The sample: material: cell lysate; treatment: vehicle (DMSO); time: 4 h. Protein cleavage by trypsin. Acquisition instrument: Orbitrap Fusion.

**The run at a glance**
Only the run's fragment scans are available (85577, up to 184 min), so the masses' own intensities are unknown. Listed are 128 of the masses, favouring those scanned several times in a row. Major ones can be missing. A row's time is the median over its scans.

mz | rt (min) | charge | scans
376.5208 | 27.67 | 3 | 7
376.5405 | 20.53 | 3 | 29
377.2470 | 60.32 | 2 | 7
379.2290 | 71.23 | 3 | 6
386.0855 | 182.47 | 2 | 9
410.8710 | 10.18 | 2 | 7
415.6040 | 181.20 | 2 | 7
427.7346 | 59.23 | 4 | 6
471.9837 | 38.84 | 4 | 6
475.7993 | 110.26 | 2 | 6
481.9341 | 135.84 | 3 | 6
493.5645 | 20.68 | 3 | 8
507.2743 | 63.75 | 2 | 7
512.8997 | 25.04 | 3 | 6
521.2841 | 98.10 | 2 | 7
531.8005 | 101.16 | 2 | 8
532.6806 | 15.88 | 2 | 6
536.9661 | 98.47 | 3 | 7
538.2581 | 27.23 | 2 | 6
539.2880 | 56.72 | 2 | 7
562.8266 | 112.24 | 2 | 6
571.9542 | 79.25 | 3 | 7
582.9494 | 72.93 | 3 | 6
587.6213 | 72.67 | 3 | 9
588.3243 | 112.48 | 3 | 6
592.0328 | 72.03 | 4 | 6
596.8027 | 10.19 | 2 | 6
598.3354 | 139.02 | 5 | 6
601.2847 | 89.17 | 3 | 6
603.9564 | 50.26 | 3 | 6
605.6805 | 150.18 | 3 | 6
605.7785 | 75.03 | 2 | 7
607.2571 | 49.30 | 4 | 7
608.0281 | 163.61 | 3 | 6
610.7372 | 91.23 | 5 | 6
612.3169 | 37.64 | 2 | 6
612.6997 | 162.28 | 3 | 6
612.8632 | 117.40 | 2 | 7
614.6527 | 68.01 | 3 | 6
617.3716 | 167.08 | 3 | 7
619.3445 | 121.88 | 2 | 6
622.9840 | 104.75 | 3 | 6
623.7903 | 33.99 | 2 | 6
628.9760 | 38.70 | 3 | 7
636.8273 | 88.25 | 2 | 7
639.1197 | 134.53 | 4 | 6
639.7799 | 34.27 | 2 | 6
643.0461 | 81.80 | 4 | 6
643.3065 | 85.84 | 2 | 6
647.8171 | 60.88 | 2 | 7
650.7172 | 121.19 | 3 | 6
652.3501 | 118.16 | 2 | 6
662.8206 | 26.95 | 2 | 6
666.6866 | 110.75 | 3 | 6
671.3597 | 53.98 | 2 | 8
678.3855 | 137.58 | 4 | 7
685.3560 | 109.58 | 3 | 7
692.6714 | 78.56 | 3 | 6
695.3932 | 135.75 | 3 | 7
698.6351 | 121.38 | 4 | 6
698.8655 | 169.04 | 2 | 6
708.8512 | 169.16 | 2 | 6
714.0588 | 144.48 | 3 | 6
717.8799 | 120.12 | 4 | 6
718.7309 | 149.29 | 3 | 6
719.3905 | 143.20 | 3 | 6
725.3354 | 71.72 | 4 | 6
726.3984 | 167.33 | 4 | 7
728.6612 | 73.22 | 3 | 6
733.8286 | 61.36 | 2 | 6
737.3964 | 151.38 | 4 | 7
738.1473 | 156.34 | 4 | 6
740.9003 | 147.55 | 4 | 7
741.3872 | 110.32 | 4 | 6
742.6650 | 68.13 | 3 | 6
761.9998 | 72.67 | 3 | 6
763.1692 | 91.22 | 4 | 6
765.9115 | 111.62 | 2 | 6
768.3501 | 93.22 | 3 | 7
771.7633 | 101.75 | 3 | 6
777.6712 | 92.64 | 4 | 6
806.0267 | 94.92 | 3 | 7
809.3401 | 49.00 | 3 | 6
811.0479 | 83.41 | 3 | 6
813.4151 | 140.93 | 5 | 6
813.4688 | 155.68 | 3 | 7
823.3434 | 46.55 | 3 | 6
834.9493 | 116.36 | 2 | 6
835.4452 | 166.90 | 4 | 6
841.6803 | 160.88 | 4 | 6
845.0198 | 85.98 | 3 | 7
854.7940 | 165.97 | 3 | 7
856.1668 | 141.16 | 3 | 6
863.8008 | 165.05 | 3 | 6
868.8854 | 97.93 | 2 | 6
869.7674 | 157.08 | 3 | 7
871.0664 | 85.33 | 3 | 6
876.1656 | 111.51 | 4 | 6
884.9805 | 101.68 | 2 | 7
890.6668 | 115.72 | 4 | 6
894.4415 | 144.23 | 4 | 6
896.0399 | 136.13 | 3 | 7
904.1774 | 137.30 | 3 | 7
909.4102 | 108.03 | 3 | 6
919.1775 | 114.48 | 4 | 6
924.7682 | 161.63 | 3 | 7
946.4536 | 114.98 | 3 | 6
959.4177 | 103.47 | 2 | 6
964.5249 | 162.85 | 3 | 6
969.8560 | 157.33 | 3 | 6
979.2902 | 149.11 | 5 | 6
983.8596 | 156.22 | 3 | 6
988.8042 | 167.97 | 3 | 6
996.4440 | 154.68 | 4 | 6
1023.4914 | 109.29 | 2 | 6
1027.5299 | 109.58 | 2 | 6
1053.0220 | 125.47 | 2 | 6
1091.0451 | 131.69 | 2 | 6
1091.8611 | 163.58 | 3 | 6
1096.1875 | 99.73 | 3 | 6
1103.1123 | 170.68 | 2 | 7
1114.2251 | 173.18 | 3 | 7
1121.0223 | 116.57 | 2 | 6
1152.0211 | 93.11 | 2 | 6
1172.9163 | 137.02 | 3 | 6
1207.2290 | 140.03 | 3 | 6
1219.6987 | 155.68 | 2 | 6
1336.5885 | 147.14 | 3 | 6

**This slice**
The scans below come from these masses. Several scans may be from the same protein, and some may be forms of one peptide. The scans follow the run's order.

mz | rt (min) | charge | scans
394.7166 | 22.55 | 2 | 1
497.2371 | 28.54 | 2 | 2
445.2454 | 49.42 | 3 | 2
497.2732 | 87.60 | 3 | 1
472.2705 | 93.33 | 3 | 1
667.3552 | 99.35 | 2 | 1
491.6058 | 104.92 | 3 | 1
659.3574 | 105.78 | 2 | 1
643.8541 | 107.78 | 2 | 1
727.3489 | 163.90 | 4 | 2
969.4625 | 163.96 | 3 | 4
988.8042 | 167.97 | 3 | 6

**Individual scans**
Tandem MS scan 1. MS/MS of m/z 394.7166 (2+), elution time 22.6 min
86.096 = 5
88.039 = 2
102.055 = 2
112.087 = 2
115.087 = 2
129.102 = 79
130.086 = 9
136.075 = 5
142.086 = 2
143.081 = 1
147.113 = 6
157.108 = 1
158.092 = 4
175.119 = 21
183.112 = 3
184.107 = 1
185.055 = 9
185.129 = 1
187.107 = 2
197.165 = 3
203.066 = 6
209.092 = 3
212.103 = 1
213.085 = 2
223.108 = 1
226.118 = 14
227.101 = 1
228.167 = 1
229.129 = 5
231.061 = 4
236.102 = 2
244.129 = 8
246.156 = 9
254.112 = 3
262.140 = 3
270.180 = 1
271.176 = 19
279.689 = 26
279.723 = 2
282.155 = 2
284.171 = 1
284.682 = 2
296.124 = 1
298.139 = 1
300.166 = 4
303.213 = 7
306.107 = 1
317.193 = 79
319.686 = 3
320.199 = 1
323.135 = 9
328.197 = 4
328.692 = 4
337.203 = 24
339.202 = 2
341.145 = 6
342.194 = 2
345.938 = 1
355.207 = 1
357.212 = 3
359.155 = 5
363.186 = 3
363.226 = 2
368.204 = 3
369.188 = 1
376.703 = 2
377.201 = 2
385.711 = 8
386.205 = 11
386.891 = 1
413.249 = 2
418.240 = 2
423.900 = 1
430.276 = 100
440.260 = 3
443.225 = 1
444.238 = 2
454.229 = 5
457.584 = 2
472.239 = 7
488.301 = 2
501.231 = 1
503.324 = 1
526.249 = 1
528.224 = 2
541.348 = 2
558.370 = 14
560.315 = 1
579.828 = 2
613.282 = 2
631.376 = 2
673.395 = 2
Interpretation: DDKIAAR
P(correct): 0.99
Source protein: Ferrous iron transport protein B (feoB, A0A3E2VMJ9, Enterocloster citroniae)
Peak identities: {"86.096": "imm. L/I", "88.039": "a1", "112.087": "imm. R-NH3", "115.087": "int. AA-CO", "143.081": "int. AA", "157.108": "y1-H2O", "158.092": "y1-NH3", "175.119": "y1", "185.129": "int. IA", "203.066": "a2", "229.129": "y2-NH3", "231.061": "b2", "244.129": "int. DK", "246.156": "y2", "271.176": "y5-NH3++", "279.689": "y5++", "300.166": "y3-NH3", "317.193": "y3", "328.197": "y6-H2O++", "328.692": "y6-NH3++", "337.203": "y6++", "341.145": "b3-H2O", "357.212": "int. DKI", "359.155": "b3", "385.711": "precursor-H2O++", "386.205": "precursor-NH3++", "413.249": "y4-NH3", "430.276": "y4", "454.229": "b4-H2O", "472.239": "b4", "526.249": "b5-NH3", "541.348": "y5-NH3", "558.370": "y5", "673.395": "y6"}

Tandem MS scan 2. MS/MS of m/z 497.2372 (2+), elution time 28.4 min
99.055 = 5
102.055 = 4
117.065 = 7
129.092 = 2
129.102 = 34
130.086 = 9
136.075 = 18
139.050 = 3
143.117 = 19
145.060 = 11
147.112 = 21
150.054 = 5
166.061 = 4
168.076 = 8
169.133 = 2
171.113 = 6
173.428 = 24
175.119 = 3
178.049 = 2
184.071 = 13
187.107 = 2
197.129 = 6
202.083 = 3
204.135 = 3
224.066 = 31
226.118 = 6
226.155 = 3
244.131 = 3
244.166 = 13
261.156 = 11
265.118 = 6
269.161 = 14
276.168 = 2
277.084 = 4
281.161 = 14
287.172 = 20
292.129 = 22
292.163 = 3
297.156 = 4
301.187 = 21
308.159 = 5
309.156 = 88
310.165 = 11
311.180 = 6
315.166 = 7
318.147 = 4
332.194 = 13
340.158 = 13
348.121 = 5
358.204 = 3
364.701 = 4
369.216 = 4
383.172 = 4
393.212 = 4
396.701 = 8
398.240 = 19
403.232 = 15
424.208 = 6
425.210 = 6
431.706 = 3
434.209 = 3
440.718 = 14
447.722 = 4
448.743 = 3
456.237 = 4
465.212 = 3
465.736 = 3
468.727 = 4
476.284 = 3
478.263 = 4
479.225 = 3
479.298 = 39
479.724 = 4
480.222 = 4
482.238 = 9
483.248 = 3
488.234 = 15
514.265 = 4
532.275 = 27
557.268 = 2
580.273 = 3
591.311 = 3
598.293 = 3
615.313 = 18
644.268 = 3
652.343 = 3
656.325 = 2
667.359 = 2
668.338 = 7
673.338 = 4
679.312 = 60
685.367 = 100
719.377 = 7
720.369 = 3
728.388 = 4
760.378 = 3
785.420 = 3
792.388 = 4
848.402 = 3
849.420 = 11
Interpretation: GSGIM[Oxidation]EAANK
P(correct): 0.99
Source protein: Ferrous iron transport protein B (feoB, A0A3E2VMJ9, Enterocloster citroniae)
Peak identities: {"102.055": "imm. E", "117.065": "a2", "129.102": "y1-H2O", "130.086": "y1-NH3", "145.060": "b2", "147.112": "y1", "184.071": "b3-H2O", "202.083": "b3", "244.131": "y2-NH3", "261.156": "y2", "287.172": "a4", "297.156": "b4-H2O", "308.159": "y6-CH4SO++", "315.166": "b4", "318.147": "int. GIM[Oxidation]", "332.194": "y3", "340.158": "y6++", "348.121": "int. M[Oxidation]EA", "364.701": "y7-CH4SO++", "393.212": "y8-CH4SO++", "396.701": "y7++", "403.232": "y4", "425.210": "y8++", "468.727": "y9++", "488.234": "precursor-H2O++", "514.265": "y5-H2O", "532.275": "y5", "615.313": "y6-CH4SO", "644.268": "b7-H2O", "679.312": "y6", "785.420": "y8-CH4SO", "792.388": "y7", "849.420": "y8"}

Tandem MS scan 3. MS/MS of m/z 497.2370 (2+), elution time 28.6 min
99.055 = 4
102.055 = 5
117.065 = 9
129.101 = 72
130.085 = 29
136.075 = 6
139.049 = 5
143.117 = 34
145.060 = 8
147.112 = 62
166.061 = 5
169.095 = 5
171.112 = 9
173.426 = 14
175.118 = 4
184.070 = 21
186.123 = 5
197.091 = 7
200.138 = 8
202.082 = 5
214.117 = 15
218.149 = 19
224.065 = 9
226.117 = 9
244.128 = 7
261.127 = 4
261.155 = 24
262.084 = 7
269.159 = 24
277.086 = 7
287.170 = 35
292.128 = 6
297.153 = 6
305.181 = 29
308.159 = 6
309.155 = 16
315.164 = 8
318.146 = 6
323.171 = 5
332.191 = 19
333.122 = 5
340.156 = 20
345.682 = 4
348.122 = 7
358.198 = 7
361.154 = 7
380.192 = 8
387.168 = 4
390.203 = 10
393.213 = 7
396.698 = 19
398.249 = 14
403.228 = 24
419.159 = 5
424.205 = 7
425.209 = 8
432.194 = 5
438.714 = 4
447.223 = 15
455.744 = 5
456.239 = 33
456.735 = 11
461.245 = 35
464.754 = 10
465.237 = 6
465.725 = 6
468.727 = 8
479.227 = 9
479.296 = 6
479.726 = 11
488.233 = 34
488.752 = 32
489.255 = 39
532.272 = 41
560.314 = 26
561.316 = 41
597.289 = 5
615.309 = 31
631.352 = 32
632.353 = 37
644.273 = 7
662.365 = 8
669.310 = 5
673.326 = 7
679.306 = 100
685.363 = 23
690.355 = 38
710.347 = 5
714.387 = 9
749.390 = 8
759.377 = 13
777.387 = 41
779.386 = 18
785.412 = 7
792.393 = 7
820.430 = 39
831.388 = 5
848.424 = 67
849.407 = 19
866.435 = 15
Same precursor as scan 2 and at about the same time. Shared peaks include scan 2's y5, y6, y6++, y7, y7++, y8, y8++ and y9++.
Interpretation: GSGIM[Oxidation]EAANK
P(correct): 0.99
Source protein: Ferrous iron transport protein B (feoB, A0A3E2VMJ9, Enterocloster citroniae)
Peak identities: {"102.055": "imm. E", "117.065": "a2", "129.101": "y1-H2O", "130.085": "y1-NH3", "145.060": "b2", "147.112": "y1", "184.070": "b3-H2O", "202.082": "b3", "244.128": "y2-NH3", "261.155": "y2", "287.170": "a4", "297.153": "b4-H2O", "308.159": "y6-CH4SO++", "315.164": "b4", "318.146": "int. GIM[Oxidation]", "332.191": "y3", "340.156": "y6++", "348.122": "int. M[Oxidation]EA", "393.213": "y8-CH4SO++", "396.698": "y7++", "403.228": "y4", "419.159": "int. M[Oxidation]EAA", "425.209": "y8++", "465.237": "precursor-CH4SO++", "468.727": "y9++", "488.233": "precursor-H2O++", "532.272": "y5", "615.309": "y6-CH4SO", "644.273": "b7-H2O", "679.306": "y6", "785.412": "y8-CH4SO", "792.393": "y7", "849.407": "y8"}
Likely interfering peptide: RLQYESAK, charge 2, m/z 497.77; its peaks: y2 218.149, y3 305.181, b3 398.249, b4 561.316, y5 597.289, b5 690.355, b6 777.387, b7 848.424

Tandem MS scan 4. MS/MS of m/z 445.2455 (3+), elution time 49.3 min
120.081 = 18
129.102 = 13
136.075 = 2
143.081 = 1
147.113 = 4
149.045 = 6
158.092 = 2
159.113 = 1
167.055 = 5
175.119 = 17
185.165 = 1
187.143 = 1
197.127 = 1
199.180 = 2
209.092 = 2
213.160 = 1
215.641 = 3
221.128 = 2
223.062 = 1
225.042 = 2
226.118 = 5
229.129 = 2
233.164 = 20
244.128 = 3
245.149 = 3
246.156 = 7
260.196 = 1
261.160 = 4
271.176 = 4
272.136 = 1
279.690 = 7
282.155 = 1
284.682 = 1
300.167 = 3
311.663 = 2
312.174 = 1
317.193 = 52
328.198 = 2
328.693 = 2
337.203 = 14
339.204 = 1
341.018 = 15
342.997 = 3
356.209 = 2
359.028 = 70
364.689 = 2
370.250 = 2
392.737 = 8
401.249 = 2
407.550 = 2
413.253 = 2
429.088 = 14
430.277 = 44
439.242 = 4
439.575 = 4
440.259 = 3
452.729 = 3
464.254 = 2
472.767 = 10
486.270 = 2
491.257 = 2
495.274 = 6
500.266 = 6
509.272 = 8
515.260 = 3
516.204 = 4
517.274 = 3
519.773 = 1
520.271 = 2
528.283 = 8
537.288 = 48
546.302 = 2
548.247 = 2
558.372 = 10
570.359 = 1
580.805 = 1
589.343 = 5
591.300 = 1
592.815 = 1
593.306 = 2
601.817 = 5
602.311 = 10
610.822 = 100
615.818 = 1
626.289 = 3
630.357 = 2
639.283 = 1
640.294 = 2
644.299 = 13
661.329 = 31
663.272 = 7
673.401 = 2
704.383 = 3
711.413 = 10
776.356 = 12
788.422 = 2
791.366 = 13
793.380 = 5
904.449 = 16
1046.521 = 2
Against scan 1, the neutral mass is about 545.30 Da heavier. Recurring here: that scan's y1, y2, y3, y4, y5, y5++, y6 and y6++. Shifted by that mass: that scan's b2 to 776.356 (b6 here), b3 to 904.449 (b7 here).
Interpretation: LFERDDKIAAR
P(correct): 0.99
Source protein: Ferrous iron transport protein B (feoB, A0A3E2VMJ9, Enterocloster citroniae)
Peak identities: {"120.081": "imm. F", "143.081": "int. AA", "158.092": "y1-NH3", "175.119": "y1", "215.641": "y4++", "229.129": "y2-NH3", "233.164": "a2", "244.128": "int. DK", "246.156": "y2", "261.160": "b2", "271.176": "y5-NH3++", "272.136": "int. RD", "279.690": "y5++", "300.167": "y3-NH3", "317.193": "y3", "328.198": "y6-H2O++", "328.693": "y6-NH3++", "337.203": "y6++", "407.550": "y10+++", "413.253": "y4-NH3", "430.277": "y4", "439.242": "precursor-H2O+++", "439.575": "precursor-H2O+++ iso1", "452.729": "b7++", "464.254": "y8-NH3++", "472.767": "y8++", "500.266": "b8-H2O++", "509.272": "b8++", "515.260": "int. RDDK", "516.204": "int. ERDD", "537.288": "y9++", "546.302": "b4", "548.247": "int. FERD", "558.372": "y5", "601.817": "y10-H2O++", "602.311": "y10-NH3++", "610.822": "y10++", "644.299": "b5-NH3", "661.329": "b5", "673.401": "y6", "776.356": "b6", "788.422": "y7", "904.449": "b7"}

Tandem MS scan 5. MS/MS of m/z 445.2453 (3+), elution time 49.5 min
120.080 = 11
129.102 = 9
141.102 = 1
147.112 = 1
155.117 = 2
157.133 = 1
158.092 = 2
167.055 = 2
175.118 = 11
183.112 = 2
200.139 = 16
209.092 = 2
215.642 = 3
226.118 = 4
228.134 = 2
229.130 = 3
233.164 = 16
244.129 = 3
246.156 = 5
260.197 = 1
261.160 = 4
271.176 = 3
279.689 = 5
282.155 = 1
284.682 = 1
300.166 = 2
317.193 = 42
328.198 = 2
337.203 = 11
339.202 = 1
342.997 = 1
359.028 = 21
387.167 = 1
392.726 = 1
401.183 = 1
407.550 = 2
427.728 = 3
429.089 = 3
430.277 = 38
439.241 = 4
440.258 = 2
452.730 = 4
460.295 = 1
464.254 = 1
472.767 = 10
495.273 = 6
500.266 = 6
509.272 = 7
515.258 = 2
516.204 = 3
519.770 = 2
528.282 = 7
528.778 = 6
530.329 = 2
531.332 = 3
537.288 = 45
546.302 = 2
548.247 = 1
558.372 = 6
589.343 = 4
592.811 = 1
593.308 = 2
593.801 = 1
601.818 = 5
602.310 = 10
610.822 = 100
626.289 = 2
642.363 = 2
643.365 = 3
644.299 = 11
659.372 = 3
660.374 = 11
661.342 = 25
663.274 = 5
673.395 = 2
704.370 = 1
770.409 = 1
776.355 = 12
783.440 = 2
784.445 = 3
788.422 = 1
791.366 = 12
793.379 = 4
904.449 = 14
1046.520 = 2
Same precursor as scan 4 and at about the same time. The peaks in common include that scan's y5++, y6, y6++, y7, y8++, y9++, y10++ and y10+++.
Interpretation: LFERDDKIAAR
P(correct): 0.99
Source protein: Ferrous iron transport protein B (feoB, A0A3E2VMJ9, Enterocloster citroniae)
Peak identities: {"120.080": "imm. F", "158.092": "y1-NH3", "175.118": "y1", "215.642": "y4++", "229.130": "y2-NH3", "233.164": "a2", "244.129": "int. DK", "246.156": "y2", "261.160": "b2", "271.176": "y5-NH3++", "279.689": "y5++", "300.166": "y3-NH3", "317.193": "y3", "328.198": "y6-H2O++", "337.203": "y6++", "407.550": "y10+++", "430.277": "y4", "439.241": "precursor-H2O+++", "452.730": "b7++", "464.254": "y8-NH3++", "472.767": "y8++", "500.266": "b8-H2O++", "509.272": "b8++", "515.258": "int. RDDK", "516.204": "int. ERDD", "528.778": "y9-NH3++", "537.288": "y9++", "546.302": "b4", "548.247": "int. FERD", "558.372": "y5", "601.818": "y10-H2O++", "602.310": "y10-NH3++", "610.822": "y10++", "644.299": "b5-NH3", "673.395": "y6", "770.409": "y7-H2O", "776.355": "b6", "788.422": "y7", "904.449": "b7"}

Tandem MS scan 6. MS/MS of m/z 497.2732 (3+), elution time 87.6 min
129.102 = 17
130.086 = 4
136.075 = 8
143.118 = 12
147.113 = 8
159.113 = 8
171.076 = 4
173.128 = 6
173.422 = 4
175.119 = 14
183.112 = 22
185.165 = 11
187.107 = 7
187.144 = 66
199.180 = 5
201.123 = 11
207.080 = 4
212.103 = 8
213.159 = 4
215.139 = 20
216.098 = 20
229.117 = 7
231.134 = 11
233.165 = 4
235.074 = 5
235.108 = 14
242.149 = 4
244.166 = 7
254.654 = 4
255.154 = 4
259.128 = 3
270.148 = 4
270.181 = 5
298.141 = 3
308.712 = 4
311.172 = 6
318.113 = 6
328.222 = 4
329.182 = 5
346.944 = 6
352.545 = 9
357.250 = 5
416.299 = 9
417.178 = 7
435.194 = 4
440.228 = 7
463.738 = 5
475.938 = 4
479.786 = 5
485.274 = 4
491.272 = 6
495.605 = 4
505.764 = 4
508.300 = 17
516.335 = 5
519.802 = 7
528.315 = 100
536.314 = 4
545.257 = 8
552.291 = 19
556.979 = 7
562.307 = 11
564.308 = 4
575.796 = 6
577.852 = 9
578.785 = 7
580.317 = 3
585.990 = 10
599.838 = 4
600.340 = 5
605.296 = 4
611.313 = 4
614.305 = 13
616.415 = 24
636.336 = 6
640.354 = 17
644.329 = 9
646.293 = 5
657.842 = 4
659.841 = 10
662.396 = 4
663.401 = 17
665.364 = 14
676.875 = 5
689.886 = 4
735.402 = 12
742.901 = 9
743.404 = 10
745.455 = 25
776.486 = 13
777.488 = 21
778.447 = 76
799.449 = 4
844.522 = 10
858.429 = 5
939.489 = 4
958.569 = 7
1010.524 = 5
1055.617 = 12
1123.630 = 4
Interpretation: M[Oxidation]STVPNVESLIKR
P(correct): 0.99
Source protein: Ferrous iron transport protein B (feoB, A0A3E2VMJ9, Enterocloster citroniae)
Peak identities: {"171.076": "b2-CH4SO", "175.119": "y1", "207.080": "a2", "235.074": "b2", "308.712": "y5++", "311.172": "int. VPN", "318.113": "b3-H2O", "416.299": "y3", "417.178": "b4-H2O", "435.194": "b4", "475.938": "precursor-CH4SO+++", "479.786": "y8++", "491.272": "precursor-H2O+++", "519.802": "y9-NH3++", "528.315": "y9++", "577.852": "y10++", "616.415": "y5", "646.293": "b6", "745.455": "y6", "844.522": "y7", "958.569": "y8", "1055.617": "y9"}

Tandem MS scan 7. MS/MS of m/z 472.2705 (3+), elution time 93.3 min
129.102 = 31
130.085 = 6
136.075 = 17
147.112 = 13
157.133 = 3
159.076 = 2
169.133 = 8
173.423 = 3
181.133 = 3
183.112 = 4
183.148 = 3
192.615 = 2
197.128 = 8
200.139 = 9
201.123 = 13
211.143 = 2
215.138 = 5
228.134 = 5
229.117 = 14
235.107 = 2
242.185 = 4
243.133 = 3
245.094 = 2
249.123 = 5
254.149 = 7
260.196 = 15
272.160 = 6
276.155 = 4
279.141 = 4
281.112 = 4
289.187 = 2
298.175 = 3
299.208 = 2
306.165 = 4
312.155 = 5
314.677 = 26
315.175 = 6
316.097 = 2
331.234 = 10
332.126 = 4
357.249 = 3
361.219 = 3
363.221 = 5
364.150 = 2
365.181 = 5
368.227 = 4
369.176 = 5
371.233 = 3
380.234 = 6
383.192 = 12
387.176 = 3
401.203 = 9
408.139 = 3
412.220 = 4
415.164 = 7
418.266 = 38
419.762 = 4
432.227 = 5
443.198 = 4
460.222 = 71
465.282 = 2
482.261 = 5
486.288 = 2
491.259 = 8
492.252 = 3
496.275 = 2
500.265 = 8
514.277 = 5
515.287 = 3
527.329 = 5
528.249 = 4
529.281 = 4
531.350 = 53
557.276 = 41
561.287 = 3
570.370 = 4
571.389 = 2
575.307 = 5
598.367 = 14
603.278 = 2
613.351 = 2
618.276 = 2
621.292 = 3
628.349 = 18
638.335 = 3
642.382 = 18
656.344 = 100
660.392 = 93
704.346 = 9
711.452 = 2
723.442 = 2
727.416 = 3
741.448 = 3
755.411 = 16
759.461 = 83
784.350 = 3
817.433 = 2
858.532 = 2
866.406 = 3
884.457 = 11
Interpretation: KLGC[+58.0055]PVVEISALK
P(correct): 0.90
Source protein: Ferrous iron transport protein B (feoB, A0A3E2VMJ9, Enterocloster citroniae)
Peak identities: {"129.102": "y1-H2O", "130.085": "y1-NH3", "147.112": "y1", "159.076": "int. SA", "169.133": "int. PV-CO", "197.128": "int. PV", "201.123": "y4-NH3++", "215.138": "int. EI-CO", "229.117": "int. VE", "242.185": "b2", "243.133": "int. EI", "254.149": "int. ISA-H2O", "260.196": "y2", "272.160": "int. ISA", "279.141": "b5++", "299.208": "b3", "316.097": "int. GC[+58.0055]P", "331.234": "y3", "332.126": "int. LGC[+58.0055]", "371.233": "y7-H2O++", "380.234": "y7++", "401.203": "int. EISA", "415.164": "int. GC[+58.0055]PV", "418.266": "y4", "432.227": "a4", "443.198": "b4-NH3", "460.222": "b4", "529.281": "a5", "531.350": "y5", "557.276": "b5", "628.349": "a6", "638.335": "b6-H2O", "642.382": "y6-H2O", "656.344": "b6", "660.392": "y6", "727.416": "a7", "741.448": "y7-H2O", "755.411": "b7", "759.461": "y7", "858.532": "y8", "884.457": "b8"}

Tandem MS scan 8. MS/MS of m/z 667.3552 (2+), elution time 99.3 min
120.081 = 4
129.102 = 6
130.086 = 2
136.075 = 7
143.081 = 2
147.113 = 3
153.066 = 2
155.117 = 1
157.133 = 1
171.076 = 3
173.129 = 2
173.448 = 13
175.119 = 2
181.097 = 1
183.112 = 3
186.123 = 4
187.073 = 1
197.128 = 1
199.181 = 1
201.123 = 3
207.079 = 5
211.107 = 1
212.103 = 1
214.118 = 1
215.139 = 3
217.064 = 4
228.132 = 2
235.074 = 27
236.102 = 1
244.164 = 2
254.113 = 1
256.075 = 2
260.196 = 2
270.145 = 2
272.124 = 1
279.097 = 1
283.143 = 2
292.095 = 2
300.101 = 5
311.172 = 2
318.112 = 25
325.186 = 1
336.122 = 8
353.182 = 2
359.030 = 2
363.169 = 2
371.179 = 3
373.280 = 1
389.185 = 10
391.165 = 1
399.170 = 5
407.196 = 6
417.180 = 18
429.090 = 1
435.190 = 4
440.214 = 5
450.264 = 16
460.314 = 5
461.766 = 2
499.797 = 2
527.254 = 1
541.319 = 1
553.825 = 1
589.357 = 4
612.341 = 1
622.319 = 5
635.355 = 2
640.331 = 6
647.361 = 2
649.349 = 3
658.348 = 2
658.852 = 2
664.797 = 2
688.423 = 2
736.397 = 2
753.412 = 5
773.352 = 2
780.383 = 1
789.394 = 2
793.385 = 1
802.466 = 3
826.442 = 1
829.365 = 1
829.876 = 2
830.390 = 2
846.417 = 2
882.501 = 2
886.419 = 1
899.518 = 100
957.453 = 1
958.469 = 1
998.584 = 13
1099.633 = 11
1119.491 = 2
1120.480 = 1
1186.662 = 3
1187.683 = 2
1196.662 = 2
Compared with scan 6, this peptide measures about 156.10 Da lighter. Recurring here: that scan's b2 and b4. Shifted by that mass: that scan's y3 to 260.196 (y2 here), y5 to 460.314 (y4 here), y6 to 589.357 (y5 here), y7 to 688.423 (y6 here), y8 to 802.466 (y7 here).
Interpretation: M[Oxidation]STVPNVESLIK
P(correct): 0.99
Source protein: Ferrous iron transport protein B (feoB, A0A3E2VMJ9, Enterocloster citroniae)
Peak identities: {"129.102": "y1-H2O", "130.086": "y1-NH3", "147.113": "y1", "171.076": "b2-CH4SO", "173.129": "int. TV-CO", "183.112": "int. TV-H2O", "186.123": "int. NV-CO", "197.128": "int. VP", "201.123": "int. TV", "207.079": "a2", "212.103": "int. PN", "214.118": "int. NV", "217.064": "b2-H2O", "235.074": "b2", "260.196": "y2", "272.124": "b3-CH4SO", "311.172": "int. VPN", "318.112": "b3-H2O", "336.122": "b3", "373.280": "y3", "407.196": "a4", "417.180": "b4-H2O", "435.190": "b4", "440.214": "int. PNVE", "450.264": "y8++", "460.314": "y4", "499.797": "y9++", "541.319": "y10-H2O++", "589.357": "y5", "635.355": "precursor-CH4SO++", "640.331": "int. PNVESL", "658.348": "precursor-H2O++", "658.852": "precursor-H2O++ iso1", "688.423": "y6", "802.466": "y7", "899.518": "y8", "998.584": "y9", "1099.633": "y10", "1186.662": "y11"}

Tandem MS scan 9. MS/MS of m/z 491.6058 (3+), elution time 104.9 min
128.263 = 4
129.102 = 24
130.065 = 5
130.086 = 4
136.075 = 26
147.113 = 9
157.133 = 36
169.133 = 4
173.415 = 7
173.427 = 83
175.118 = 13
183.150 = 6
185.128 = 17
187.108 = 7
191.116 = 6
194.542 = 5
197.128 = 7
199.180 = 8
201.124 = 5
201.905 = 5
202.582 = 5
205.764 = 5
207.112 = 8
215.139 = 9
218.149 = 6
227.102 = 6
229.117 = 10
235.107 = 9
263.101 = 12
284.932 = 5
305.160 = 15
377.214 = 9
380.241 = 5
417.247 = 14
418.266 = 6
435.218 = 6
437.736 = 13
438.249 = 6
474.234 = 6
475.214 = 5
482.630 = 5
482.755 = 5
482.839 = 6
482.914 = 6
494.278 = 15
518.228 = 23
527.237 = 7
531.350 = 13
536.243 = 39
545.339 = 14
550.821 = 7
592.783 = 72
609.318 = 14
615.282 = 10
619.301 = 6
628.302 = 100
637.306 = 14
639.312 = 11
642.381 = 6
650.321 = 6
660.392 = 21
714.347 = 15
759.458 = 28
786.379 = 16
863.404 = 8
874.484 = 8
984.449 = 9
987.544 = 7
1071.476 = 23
Interpretation: K[+58.0055]LGC[+58.0055]PVVEISALK
P(correct): 0.40
Source protein: Ferrous iron transport protein B (feoB, A0A3E2VMJ9, Enterocloster citroniae), if the peptide is right
Peak identities: {"129.102": "y1-H2O", "130.086": "y1-NH3", "147.113": "y1", "201.124": "y4-NH3++", "418.266": "y4", "518.228": "b4", "531.350": "y5", "615.282": "b5", "642.381": "y6-H2O", "660.392": "y6", "714.347": "b6", "759.458": "y7"}

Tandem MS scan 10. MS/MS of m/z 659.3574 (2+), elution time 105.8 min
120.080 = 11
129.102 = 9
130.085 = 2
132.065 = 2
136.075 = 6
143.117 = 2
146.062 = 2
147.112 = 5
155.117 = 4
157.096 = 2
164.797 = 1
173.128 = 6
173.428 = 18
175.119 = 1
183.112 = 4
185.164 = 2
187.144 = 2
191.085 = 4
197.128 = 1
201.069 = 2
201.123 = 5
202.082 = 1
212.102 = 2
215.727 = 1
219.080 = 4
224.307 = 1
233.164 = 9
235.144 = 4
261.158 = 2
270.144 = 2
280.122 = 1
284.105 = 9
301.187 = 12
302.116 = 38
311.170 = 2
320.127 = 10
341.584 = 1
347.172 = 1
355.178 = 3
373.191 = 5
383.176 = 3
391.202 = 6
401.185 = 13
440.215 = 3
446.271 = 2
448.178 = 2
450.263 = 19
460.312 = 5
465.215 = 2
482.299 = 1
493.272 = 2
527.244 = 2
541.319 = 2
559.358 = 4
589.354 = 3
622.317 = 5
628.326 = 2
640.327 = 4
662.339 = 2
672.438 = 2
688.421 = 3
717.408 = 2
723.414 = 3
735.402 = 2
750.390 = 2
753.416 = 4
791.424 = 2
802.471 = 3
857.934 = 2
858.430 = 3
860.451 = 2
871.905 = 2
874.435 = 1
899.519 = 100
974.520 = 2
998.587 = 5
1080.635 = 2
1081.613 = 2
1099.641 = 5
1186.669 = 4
Compared with scan 8, the neutral mass is about 16.00 Da lighter. Shared peaks include scan 8's y5, y6, y7, y8, y8++, y9, y10 and y11. Shifted by that mass: that scan's b2 to 219.080, b3 to 320.127.
Interpretation: MSTVPNVESLIK
P(correct): 0.99
Source protein: Ferrous iron transport protein B (feoB, A0A3E2VMJ9, Enterocloster citroniae)
Peak identities: {"129.102": "y1-H2O", "130.085": "y1-NH3", "147.112": "y1", "173.128": "int. TV-CO", "183.112": "int. TV-H2O", "191.085": "a2", "197.128": "int. VP", "201.069": "b2-H2O", "201.123": "int. TV", "212.102": "int. PN", "219.080": "b2", "302.116": "b3-H2O", "311.170": "int. VPN", "320.127": "b3", "401.185": "b4-H2O", "440.215": "int. PNVE", "450.263": "y8++", "460.312": "y4", "527.244": "int. PNVES", "541.319": "y10-H2O++", "589.354": "y5", "640.327": "int. PNVESL", "688.421": "y6", "802.471": "y7", "899.519": "y8", "998.587": "y9", "1099.641": "y10", "1186.669": "y11"}

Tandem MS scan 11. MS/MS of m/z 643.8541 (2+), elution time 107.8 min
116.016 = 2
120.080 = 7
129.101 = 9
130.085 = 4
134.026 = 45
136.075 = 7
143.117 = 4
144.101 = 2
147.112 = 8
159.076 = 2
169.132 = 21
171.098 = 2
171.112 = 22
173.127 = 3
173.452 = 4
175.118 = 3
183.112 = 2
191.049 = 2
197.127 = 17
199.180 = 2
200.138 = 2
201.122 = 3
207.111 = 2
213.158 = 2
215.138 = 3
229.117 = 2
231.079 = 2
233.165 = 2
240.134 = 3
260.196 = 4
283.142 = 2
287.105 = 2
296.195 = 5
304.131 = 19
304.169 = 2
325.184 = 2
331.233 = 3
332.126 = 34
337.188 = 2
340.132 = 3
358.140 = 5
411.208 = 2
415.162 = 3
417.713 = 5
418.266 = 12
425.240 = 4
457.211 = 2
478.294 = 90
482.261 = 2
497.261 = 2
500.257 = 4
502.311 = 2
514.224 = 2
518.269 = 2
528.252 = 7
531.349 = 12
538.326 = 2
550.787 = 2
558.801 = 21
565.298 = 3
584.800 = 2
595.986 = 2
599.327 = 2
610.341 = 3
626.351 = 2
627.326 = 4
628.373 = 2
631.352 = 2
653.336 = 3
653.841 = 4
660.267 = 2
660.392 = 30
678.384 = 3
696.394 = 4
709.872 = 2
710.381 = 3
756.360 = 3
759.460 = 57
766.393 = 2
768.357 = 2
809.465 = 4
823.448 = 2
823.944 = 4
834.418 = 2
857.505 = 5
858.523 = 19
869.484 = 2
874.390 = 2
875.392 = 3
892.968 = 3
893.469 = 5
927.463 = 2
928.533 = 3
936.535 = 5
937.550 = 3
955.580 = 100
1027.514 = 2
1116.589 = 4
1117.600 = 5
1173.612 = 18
Relative to scan 7, this peptide measures about 128.10 Da lighter. Recurring here: that scan's y1, y2, y3, y4, y5, y6, y7 and y8. Shifted by that mass: that scan's b3 to 171.112 (b2 here), b4 to 332.126 (b3 here), b6 to 528.252 (b5 here), b8 to 756.360 (b7 here).
Interpretation: LGC[+58.0055]PVVEISALK
P(correct): 0.90
Source protein: Ferrous iron transport protein B (feoB, A0A3E2VMJ9, Enterocloster citroniae)
Peak identities: {"129.101": "y1-H2O", "130.085": "y1-NH3", "143.117": "a2", "147.112": "y1", "159.076": "int. SA", "169.132": "int. PV-CO", "171.112": "b2", "173.127": "int. IS-CO", "183.112": "int. IS-H2O", "197.127": "int. PV", "201.122": "int. IS", "229.117": "int. VE", "260.196": "y2", "296.195": "int. PVV", "304.131": "a3", "331.233": "y3", "332.126": "b3", "358.140": "int. C[+58.0055]PV", "415.162": "int. GC[+58.0055]PV", "418.266": "y4", "425.240": "int. PVVE", "457.211": "int. C[+58.0055]PVV", "478.294": "y9++", "528.252": "b5", "531.349": "y5", "538.326": "int. PVVEI", "558.801": "y10++", "660.392": "y6", "756.360": "b7", "759.460": "y7", "858.523": "y8", "955.580": "y9", "1027.514": "b10", "1116.589": "y10", "1117.600": "y10 iso1", "1173.612": "y11"}

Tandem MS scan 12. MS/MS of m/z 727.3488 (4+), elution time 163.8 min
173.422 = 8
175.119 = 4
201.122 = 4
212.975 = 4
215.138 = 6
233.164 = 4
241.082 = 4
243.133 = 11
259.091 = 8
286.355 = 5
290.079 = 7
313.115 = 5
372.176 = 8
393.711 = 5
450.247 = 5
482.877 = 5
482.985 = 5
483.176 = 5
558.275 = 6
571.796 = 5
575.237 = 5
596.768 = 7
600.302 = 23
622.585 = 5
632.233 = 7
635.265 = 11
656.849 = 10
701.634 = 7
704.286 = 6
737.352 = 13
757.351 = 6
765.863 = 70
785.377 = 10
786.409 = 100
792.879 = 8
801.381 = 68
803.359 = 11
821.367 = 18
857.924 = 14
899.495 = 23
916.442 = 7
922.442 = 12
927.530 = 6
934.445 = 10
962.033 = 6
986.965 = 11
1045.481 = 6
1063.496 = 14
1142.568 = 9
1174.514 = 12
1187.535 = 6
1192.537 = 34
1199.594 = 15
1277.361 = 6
Interpretation: FGSDVESVLEEIAGC[+58.0055]LGNEIPEEQKR
P(correct): 0.90
Source protein: Ferrous iron transport protein B (feoB, A0A3E2VMJ9, Enterocloster citroniae)
Peak identities: {"175.119": "y1", "215.138": "int. LE-CO", "241.082": "int. EE-H2O", "243.133": "int. LE", "259.091": "int. EE", "290.079": "int. AGC[+58.0055]", "372.176": "int. LEE", "393.711": "y6++", "450.247": "y7++", "571.796": "y9++", "600.302": "y10++", "635.265": "b6", "656.849": "y11++", "704.286": "b7-H2O", "737.352": "y12++", "757.351": "y13-NH3++", "765.863": "y13++", "786.409": "y6", "792.879": "y14-NH3++", "801.381": "y14++", "803.359": "b8-H2O", "821.367": "b8", "857.924": "y15++", "899.495": "y7", "916.442": "b9-H2O", "922.442": "y16++", "934.445": "b9", "986.965": "y17++", "1045.481": "b10-H2O", "1063.496": "b10", "1142.568": "y9", "1174.514": "b11-H2O", "1192.537": "b11", "1199.594": "y10"}

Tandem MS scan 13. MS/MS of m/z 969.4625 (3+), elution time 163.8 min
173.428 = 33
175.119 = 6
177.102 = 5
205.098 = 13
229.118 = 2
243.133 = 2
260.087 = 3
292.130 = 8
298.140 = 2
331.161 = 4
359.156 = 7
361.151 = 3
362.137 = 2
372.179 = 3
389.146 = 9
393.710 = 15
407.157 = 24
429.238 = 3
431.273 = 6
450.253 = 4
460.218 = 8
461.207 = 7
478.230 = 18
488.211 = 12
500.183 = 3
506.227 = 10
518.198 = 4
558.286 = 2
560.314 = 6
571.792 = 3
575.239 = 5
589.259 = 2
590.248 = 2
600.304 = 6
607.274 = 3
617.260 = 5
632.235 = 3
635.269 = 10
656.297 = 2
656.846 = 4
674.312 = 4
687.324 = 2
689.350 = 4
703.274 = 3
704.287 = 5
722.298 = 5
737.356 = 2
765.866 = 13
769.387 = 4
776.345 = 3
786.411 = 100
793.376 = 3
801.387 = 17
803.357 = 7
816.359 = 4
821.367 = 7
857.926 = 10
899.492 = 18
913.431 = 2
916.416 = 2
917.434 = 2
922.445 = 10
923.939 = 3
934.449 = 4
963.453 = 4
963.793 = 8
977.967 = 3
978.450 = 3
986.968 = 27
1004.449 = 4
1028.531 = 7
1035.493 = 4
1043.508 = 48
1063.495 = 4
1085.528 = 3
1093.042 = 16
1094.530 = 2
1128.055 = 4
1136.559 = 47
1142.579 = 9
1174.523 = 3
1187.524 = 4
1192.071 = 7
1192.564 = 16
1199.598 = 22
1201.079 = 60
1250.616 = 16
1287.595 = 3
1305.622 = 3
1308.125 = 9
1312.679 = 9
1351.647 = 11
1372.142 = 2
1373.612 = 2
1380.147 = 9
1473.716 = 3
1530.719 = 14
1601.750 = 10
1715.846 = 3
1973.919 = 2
Same neutral mass as scan 12, at another charge and at about the same time. The peaks in common include that scan's y10++, y11++, y12++, y13++, y14++, y15++, y16++ and y17++.
Interpretation: FGSDVESVLEEIAGC[+58.0055]LGNEIPEEQKR
P(correct): 0.90
Source protein: Ferrous iron transport protein B (feoB, A0A3E2VMJ9, Enterocloster citroniae)
Peak identities: {"175.119": "y1", "177.102": "a2", "205.098": "b2", "229.118": "int. VE", "243.133": "int. LE", "260.087": "int. GSD", "292.130": "b3", "359.156": "int. GSDV", "372.179": "int. LEE", "389.146": "b4-H2O", "393.710": "y6++", "407.157": "b4", "431.273": "y3", "450.253": "y7++", "478.230": "a5", "488.211": "b5-H2O", "506.227": "b5", "560.314": "y4", "571.792": "y9++", "600.304": "y10++", "607.274": "a6", "617.260": "b6-H2O", "635.269": "b6", "656.846": "y11++", "689.350": "y5", "704.287": "b7-H2O", "722.298": "b7", "737.356": "y12++", "765.866": "y13++", "769.387": "y6-NH3", "786.411": "y6", "793.376": "a8", "801.387": "y14++", "803.357": "b8-H2O", "821.367": "b8", "857.926": "y15++", "899.492": "y7", "913.431": "y16-H2O++", "922.445": "y16++", "934.449": "b9", "963.453": "precursor-H2O+++", "963.793": "precursor-NH3+++", "977.967": "y17-H2O++", "978.450": "y17-NH3++", "986.968": "y17++", "1028.531": "y8", "1035.493": "a10", "1043.508": "y18++", "1063.495": "b10", "1093.042": "y19++", "1128.055": "y20-NH3++", "1136.559": "y20++", "1142.579": "y9", "1174.523": "b11-H2O", "1192.071": "y21-H2O++", "1192.564": "y21-NH3++", "1199.598": "y10", "1201.079": "y21++", "1250.616": "y22++", "1287.595": "b12-H2O", "1305.622": "b12", "1308.125": "y23++", "1312.679": "y11", "1351.647": "y24++", "1380.147": "y25++", "1530.719": "y13", "1601.750": "y14"}

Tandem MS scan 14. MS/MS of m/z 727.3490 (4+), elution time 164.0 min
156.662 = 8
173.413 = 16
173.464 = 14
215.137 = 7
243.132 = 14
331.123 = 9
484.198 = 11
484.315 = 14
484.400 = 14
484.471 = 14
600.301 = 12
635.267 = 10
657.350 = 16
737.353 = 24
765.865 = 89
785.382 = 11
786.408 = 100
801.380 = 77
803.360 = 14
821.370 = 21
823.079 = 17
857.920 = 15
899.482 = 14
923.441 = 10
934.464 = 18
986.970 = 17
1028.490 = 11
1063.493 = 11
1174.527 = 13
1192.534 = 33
Same precursor as scan 12 and at about the same time. The peaks in common include that scan's y6, y7, y10++, y12++, y13++, y14++, y15++ and y17++.
Interpretation: FGSDVESVLEEIAGC[+58.0055]LGNEIPEEQKR
P(correct): 0.90
Source protein: Ferrous iron transport protein B (feoB, A0A3E2VMJ9, Enterocloster citroniae)
Peak identities: {"215.137": "int. LE-CO", "243.132": "int. LE", "600.301": "y10++", "635.267": "b6", "737.353": "y12++", "765.865": "y13++", "786.408": "y6", "801.380": "y14++", "803.360": "b8-H2O", "821.370": "b8", "857.920": "y15++", "899.482": "y7", "934.464": "b9", "986.970": "y17++", "1063.493": "b10", "1174.527": "b11-H2O", "1192.534": "b11"}

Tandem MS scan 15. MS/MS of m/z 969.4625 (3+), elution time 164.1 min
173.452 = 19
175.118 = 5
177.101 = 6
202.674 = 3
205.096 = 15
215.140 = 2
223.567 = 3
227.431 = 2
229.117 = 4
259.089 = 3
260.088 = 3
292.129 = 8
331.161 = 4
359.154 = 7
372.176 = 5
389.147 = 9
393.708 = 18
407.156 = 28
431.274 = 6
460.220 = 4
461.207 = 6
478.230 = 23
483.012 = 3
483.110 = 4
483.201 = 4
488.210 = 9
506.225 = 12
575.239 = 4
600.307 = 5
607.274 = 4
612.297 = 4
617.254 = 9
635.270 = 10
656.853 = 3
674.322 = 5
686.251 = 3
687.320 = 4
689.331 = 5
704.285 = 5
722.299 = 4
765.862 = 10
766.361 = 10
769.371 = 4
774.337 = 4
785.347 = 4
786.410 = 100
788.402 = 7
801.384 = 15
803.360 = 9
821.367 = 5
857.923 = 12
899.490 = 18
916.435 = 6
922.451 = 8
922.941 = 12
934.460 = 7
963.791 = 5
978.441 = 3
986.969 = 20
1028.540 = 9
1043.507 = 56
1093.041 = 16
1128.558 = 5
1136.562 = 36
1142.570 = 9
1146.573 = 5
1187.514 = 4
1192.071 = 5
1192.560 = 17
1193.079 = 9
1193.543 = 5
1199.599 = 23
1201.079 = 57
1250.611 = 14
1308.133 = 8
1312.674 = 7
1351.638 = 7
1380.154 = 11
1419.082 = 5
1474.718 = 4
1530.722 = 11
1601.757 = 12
The same precursor as scan 13 and at about the same time. Recurring here: that scan's y18++, y19++, y20++, y21++, y22++, y23++, y24++ and y25++.
Interpretation: FGSDVESVLEEIAGC[+58.0055]LGNEIPEEQKR
P(correct): 0.90
Source protein: Ferrous iron transport protein B (feoB, A0A3E2VMJ9, Enterocloster citroniae)
Peak identities: {"175.118": "y1", "177.101": "a2", "205.096": "b2", "229.117": "int. VE", "260.088": "int. GSD", "292.129": "b3", "359.154": "int. GSDV", "372.176": "int. LEE", "389.147": "b4-H2O", "393.708": "y6++", "407.156": "b4", "431.274": "y3", "478.230": "a5", "488.210": "b5-H2O", "506.225": "b5", "600.307": "y10++", "607.274": "a6", "612.297": "int. PEEQK", "617.254": "b6-H2O", "635.270": "b6", "656.853": "y11++", "704.285": "b7-H2O", "722.299": "b7", "765.862": "y13++", "766.361": "y13++ iso1", "769.371": "y6-NH3", "786.410": "y6", "801.384": "y14++", "803.360": "b8-H2O", "821.367": "b8", "857.923": "y15++", "899.490": "y7", "916.435": "b9-H2O", "922.451": "y16++", "934.460": "b9", "963.791": "precursor-NH3+++", "978.441": "y17-NH3++", "986.969": "y17++", "1028.540": "y8", "1043.507": "y18++", "1093.041": "y19++", "1136.562": "y20++", "1142.570": "y9", "1192.071": "y21-H2O++", "1199.599": "y10", "1201.079": "y21++", "1250.611": "y22++", "1308.133": "y23++", "1312.674": "y11", "1351.638": "y24++", "1380.154": "y25++", "1530.722": "y13", "1601.757": "y14"}

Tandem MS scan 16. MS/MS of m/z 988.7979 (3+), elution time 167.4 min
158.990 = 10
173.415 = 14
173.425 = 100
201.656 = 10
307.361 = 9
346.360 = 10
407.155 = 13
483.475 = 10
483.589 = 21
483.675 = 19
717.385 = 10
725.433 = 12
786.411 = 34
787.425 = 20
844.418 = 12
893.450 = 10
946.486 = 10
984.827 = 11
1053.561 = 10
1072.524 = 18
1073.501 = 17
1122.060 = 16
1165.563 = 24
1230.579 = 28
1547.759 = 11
Interpretation: FGSDVESVLEEIAGC[+58.0055]LGNEIPEEQK[+58.0055]R
P(correct): 0.30
Source protein: Ferrous iron transport protein B (feoB, A0A3E2VMJ9, Enterocloster citroniae), if the peptide is right
Peak identities: {"407.155": "b4", "844.418": "y6", "1072.524": "y18++", "1122.060": "y19++", "1165.563": "y20++"}

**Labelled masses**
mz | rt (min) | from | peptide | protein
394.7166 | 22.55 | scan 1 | DDKIAAR | feoB
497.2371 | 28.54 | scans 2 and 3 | GSGIM[Oxidation]EAANK | feoB
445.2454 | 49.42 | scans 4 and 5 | LFERDDKIAAR | feoB
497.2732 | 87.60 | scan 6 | M[Oxidation]STVPNVESLIKR | feoB
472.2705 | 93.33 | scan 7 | KLGC[+58.0055]PVVEISALK | feoB
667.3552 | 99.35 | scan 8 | M[Oxidation]STVPNVESLIK | feoB
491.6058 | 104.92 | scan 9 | K[+58.0055]LGC[+58.0055]PVVEISALK (only a guess) | feoB, if the peptide is right
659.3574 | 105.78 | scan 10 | MSTVPNVESLIK | feoB
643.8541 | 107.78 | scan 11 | LGC[+58.0055]PVVEISALK | feoB
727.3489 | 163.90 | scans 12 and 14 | FGSDVESVLEEIAGC[+58.0055]LGNEIPEEQKR | feoB
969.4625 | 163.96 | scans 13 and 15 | FGSDVESVLEEIAGC[+58.0055]LGNEIPEEQKR | feoB
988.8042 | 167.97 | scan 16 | FGSDVESVLEEIAGC[+58.0055]LGNEIPEEQK[+58.0055]R (only a guess) | feoB, if the peptide is right

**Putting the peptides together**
- Scans 1, 2, 3, 4, 5, 6, 7, 8, 10, 11, 12, 13, 14 and 15: 8 peptides of Ferrous iron transport protein B (feoB, A0A3E2VMJ9, Enterocloster citroniae). These scans cover residues 134-156, 173-198 and 204-227 of its 724 residues. Scans 9 and 16 may belong here too.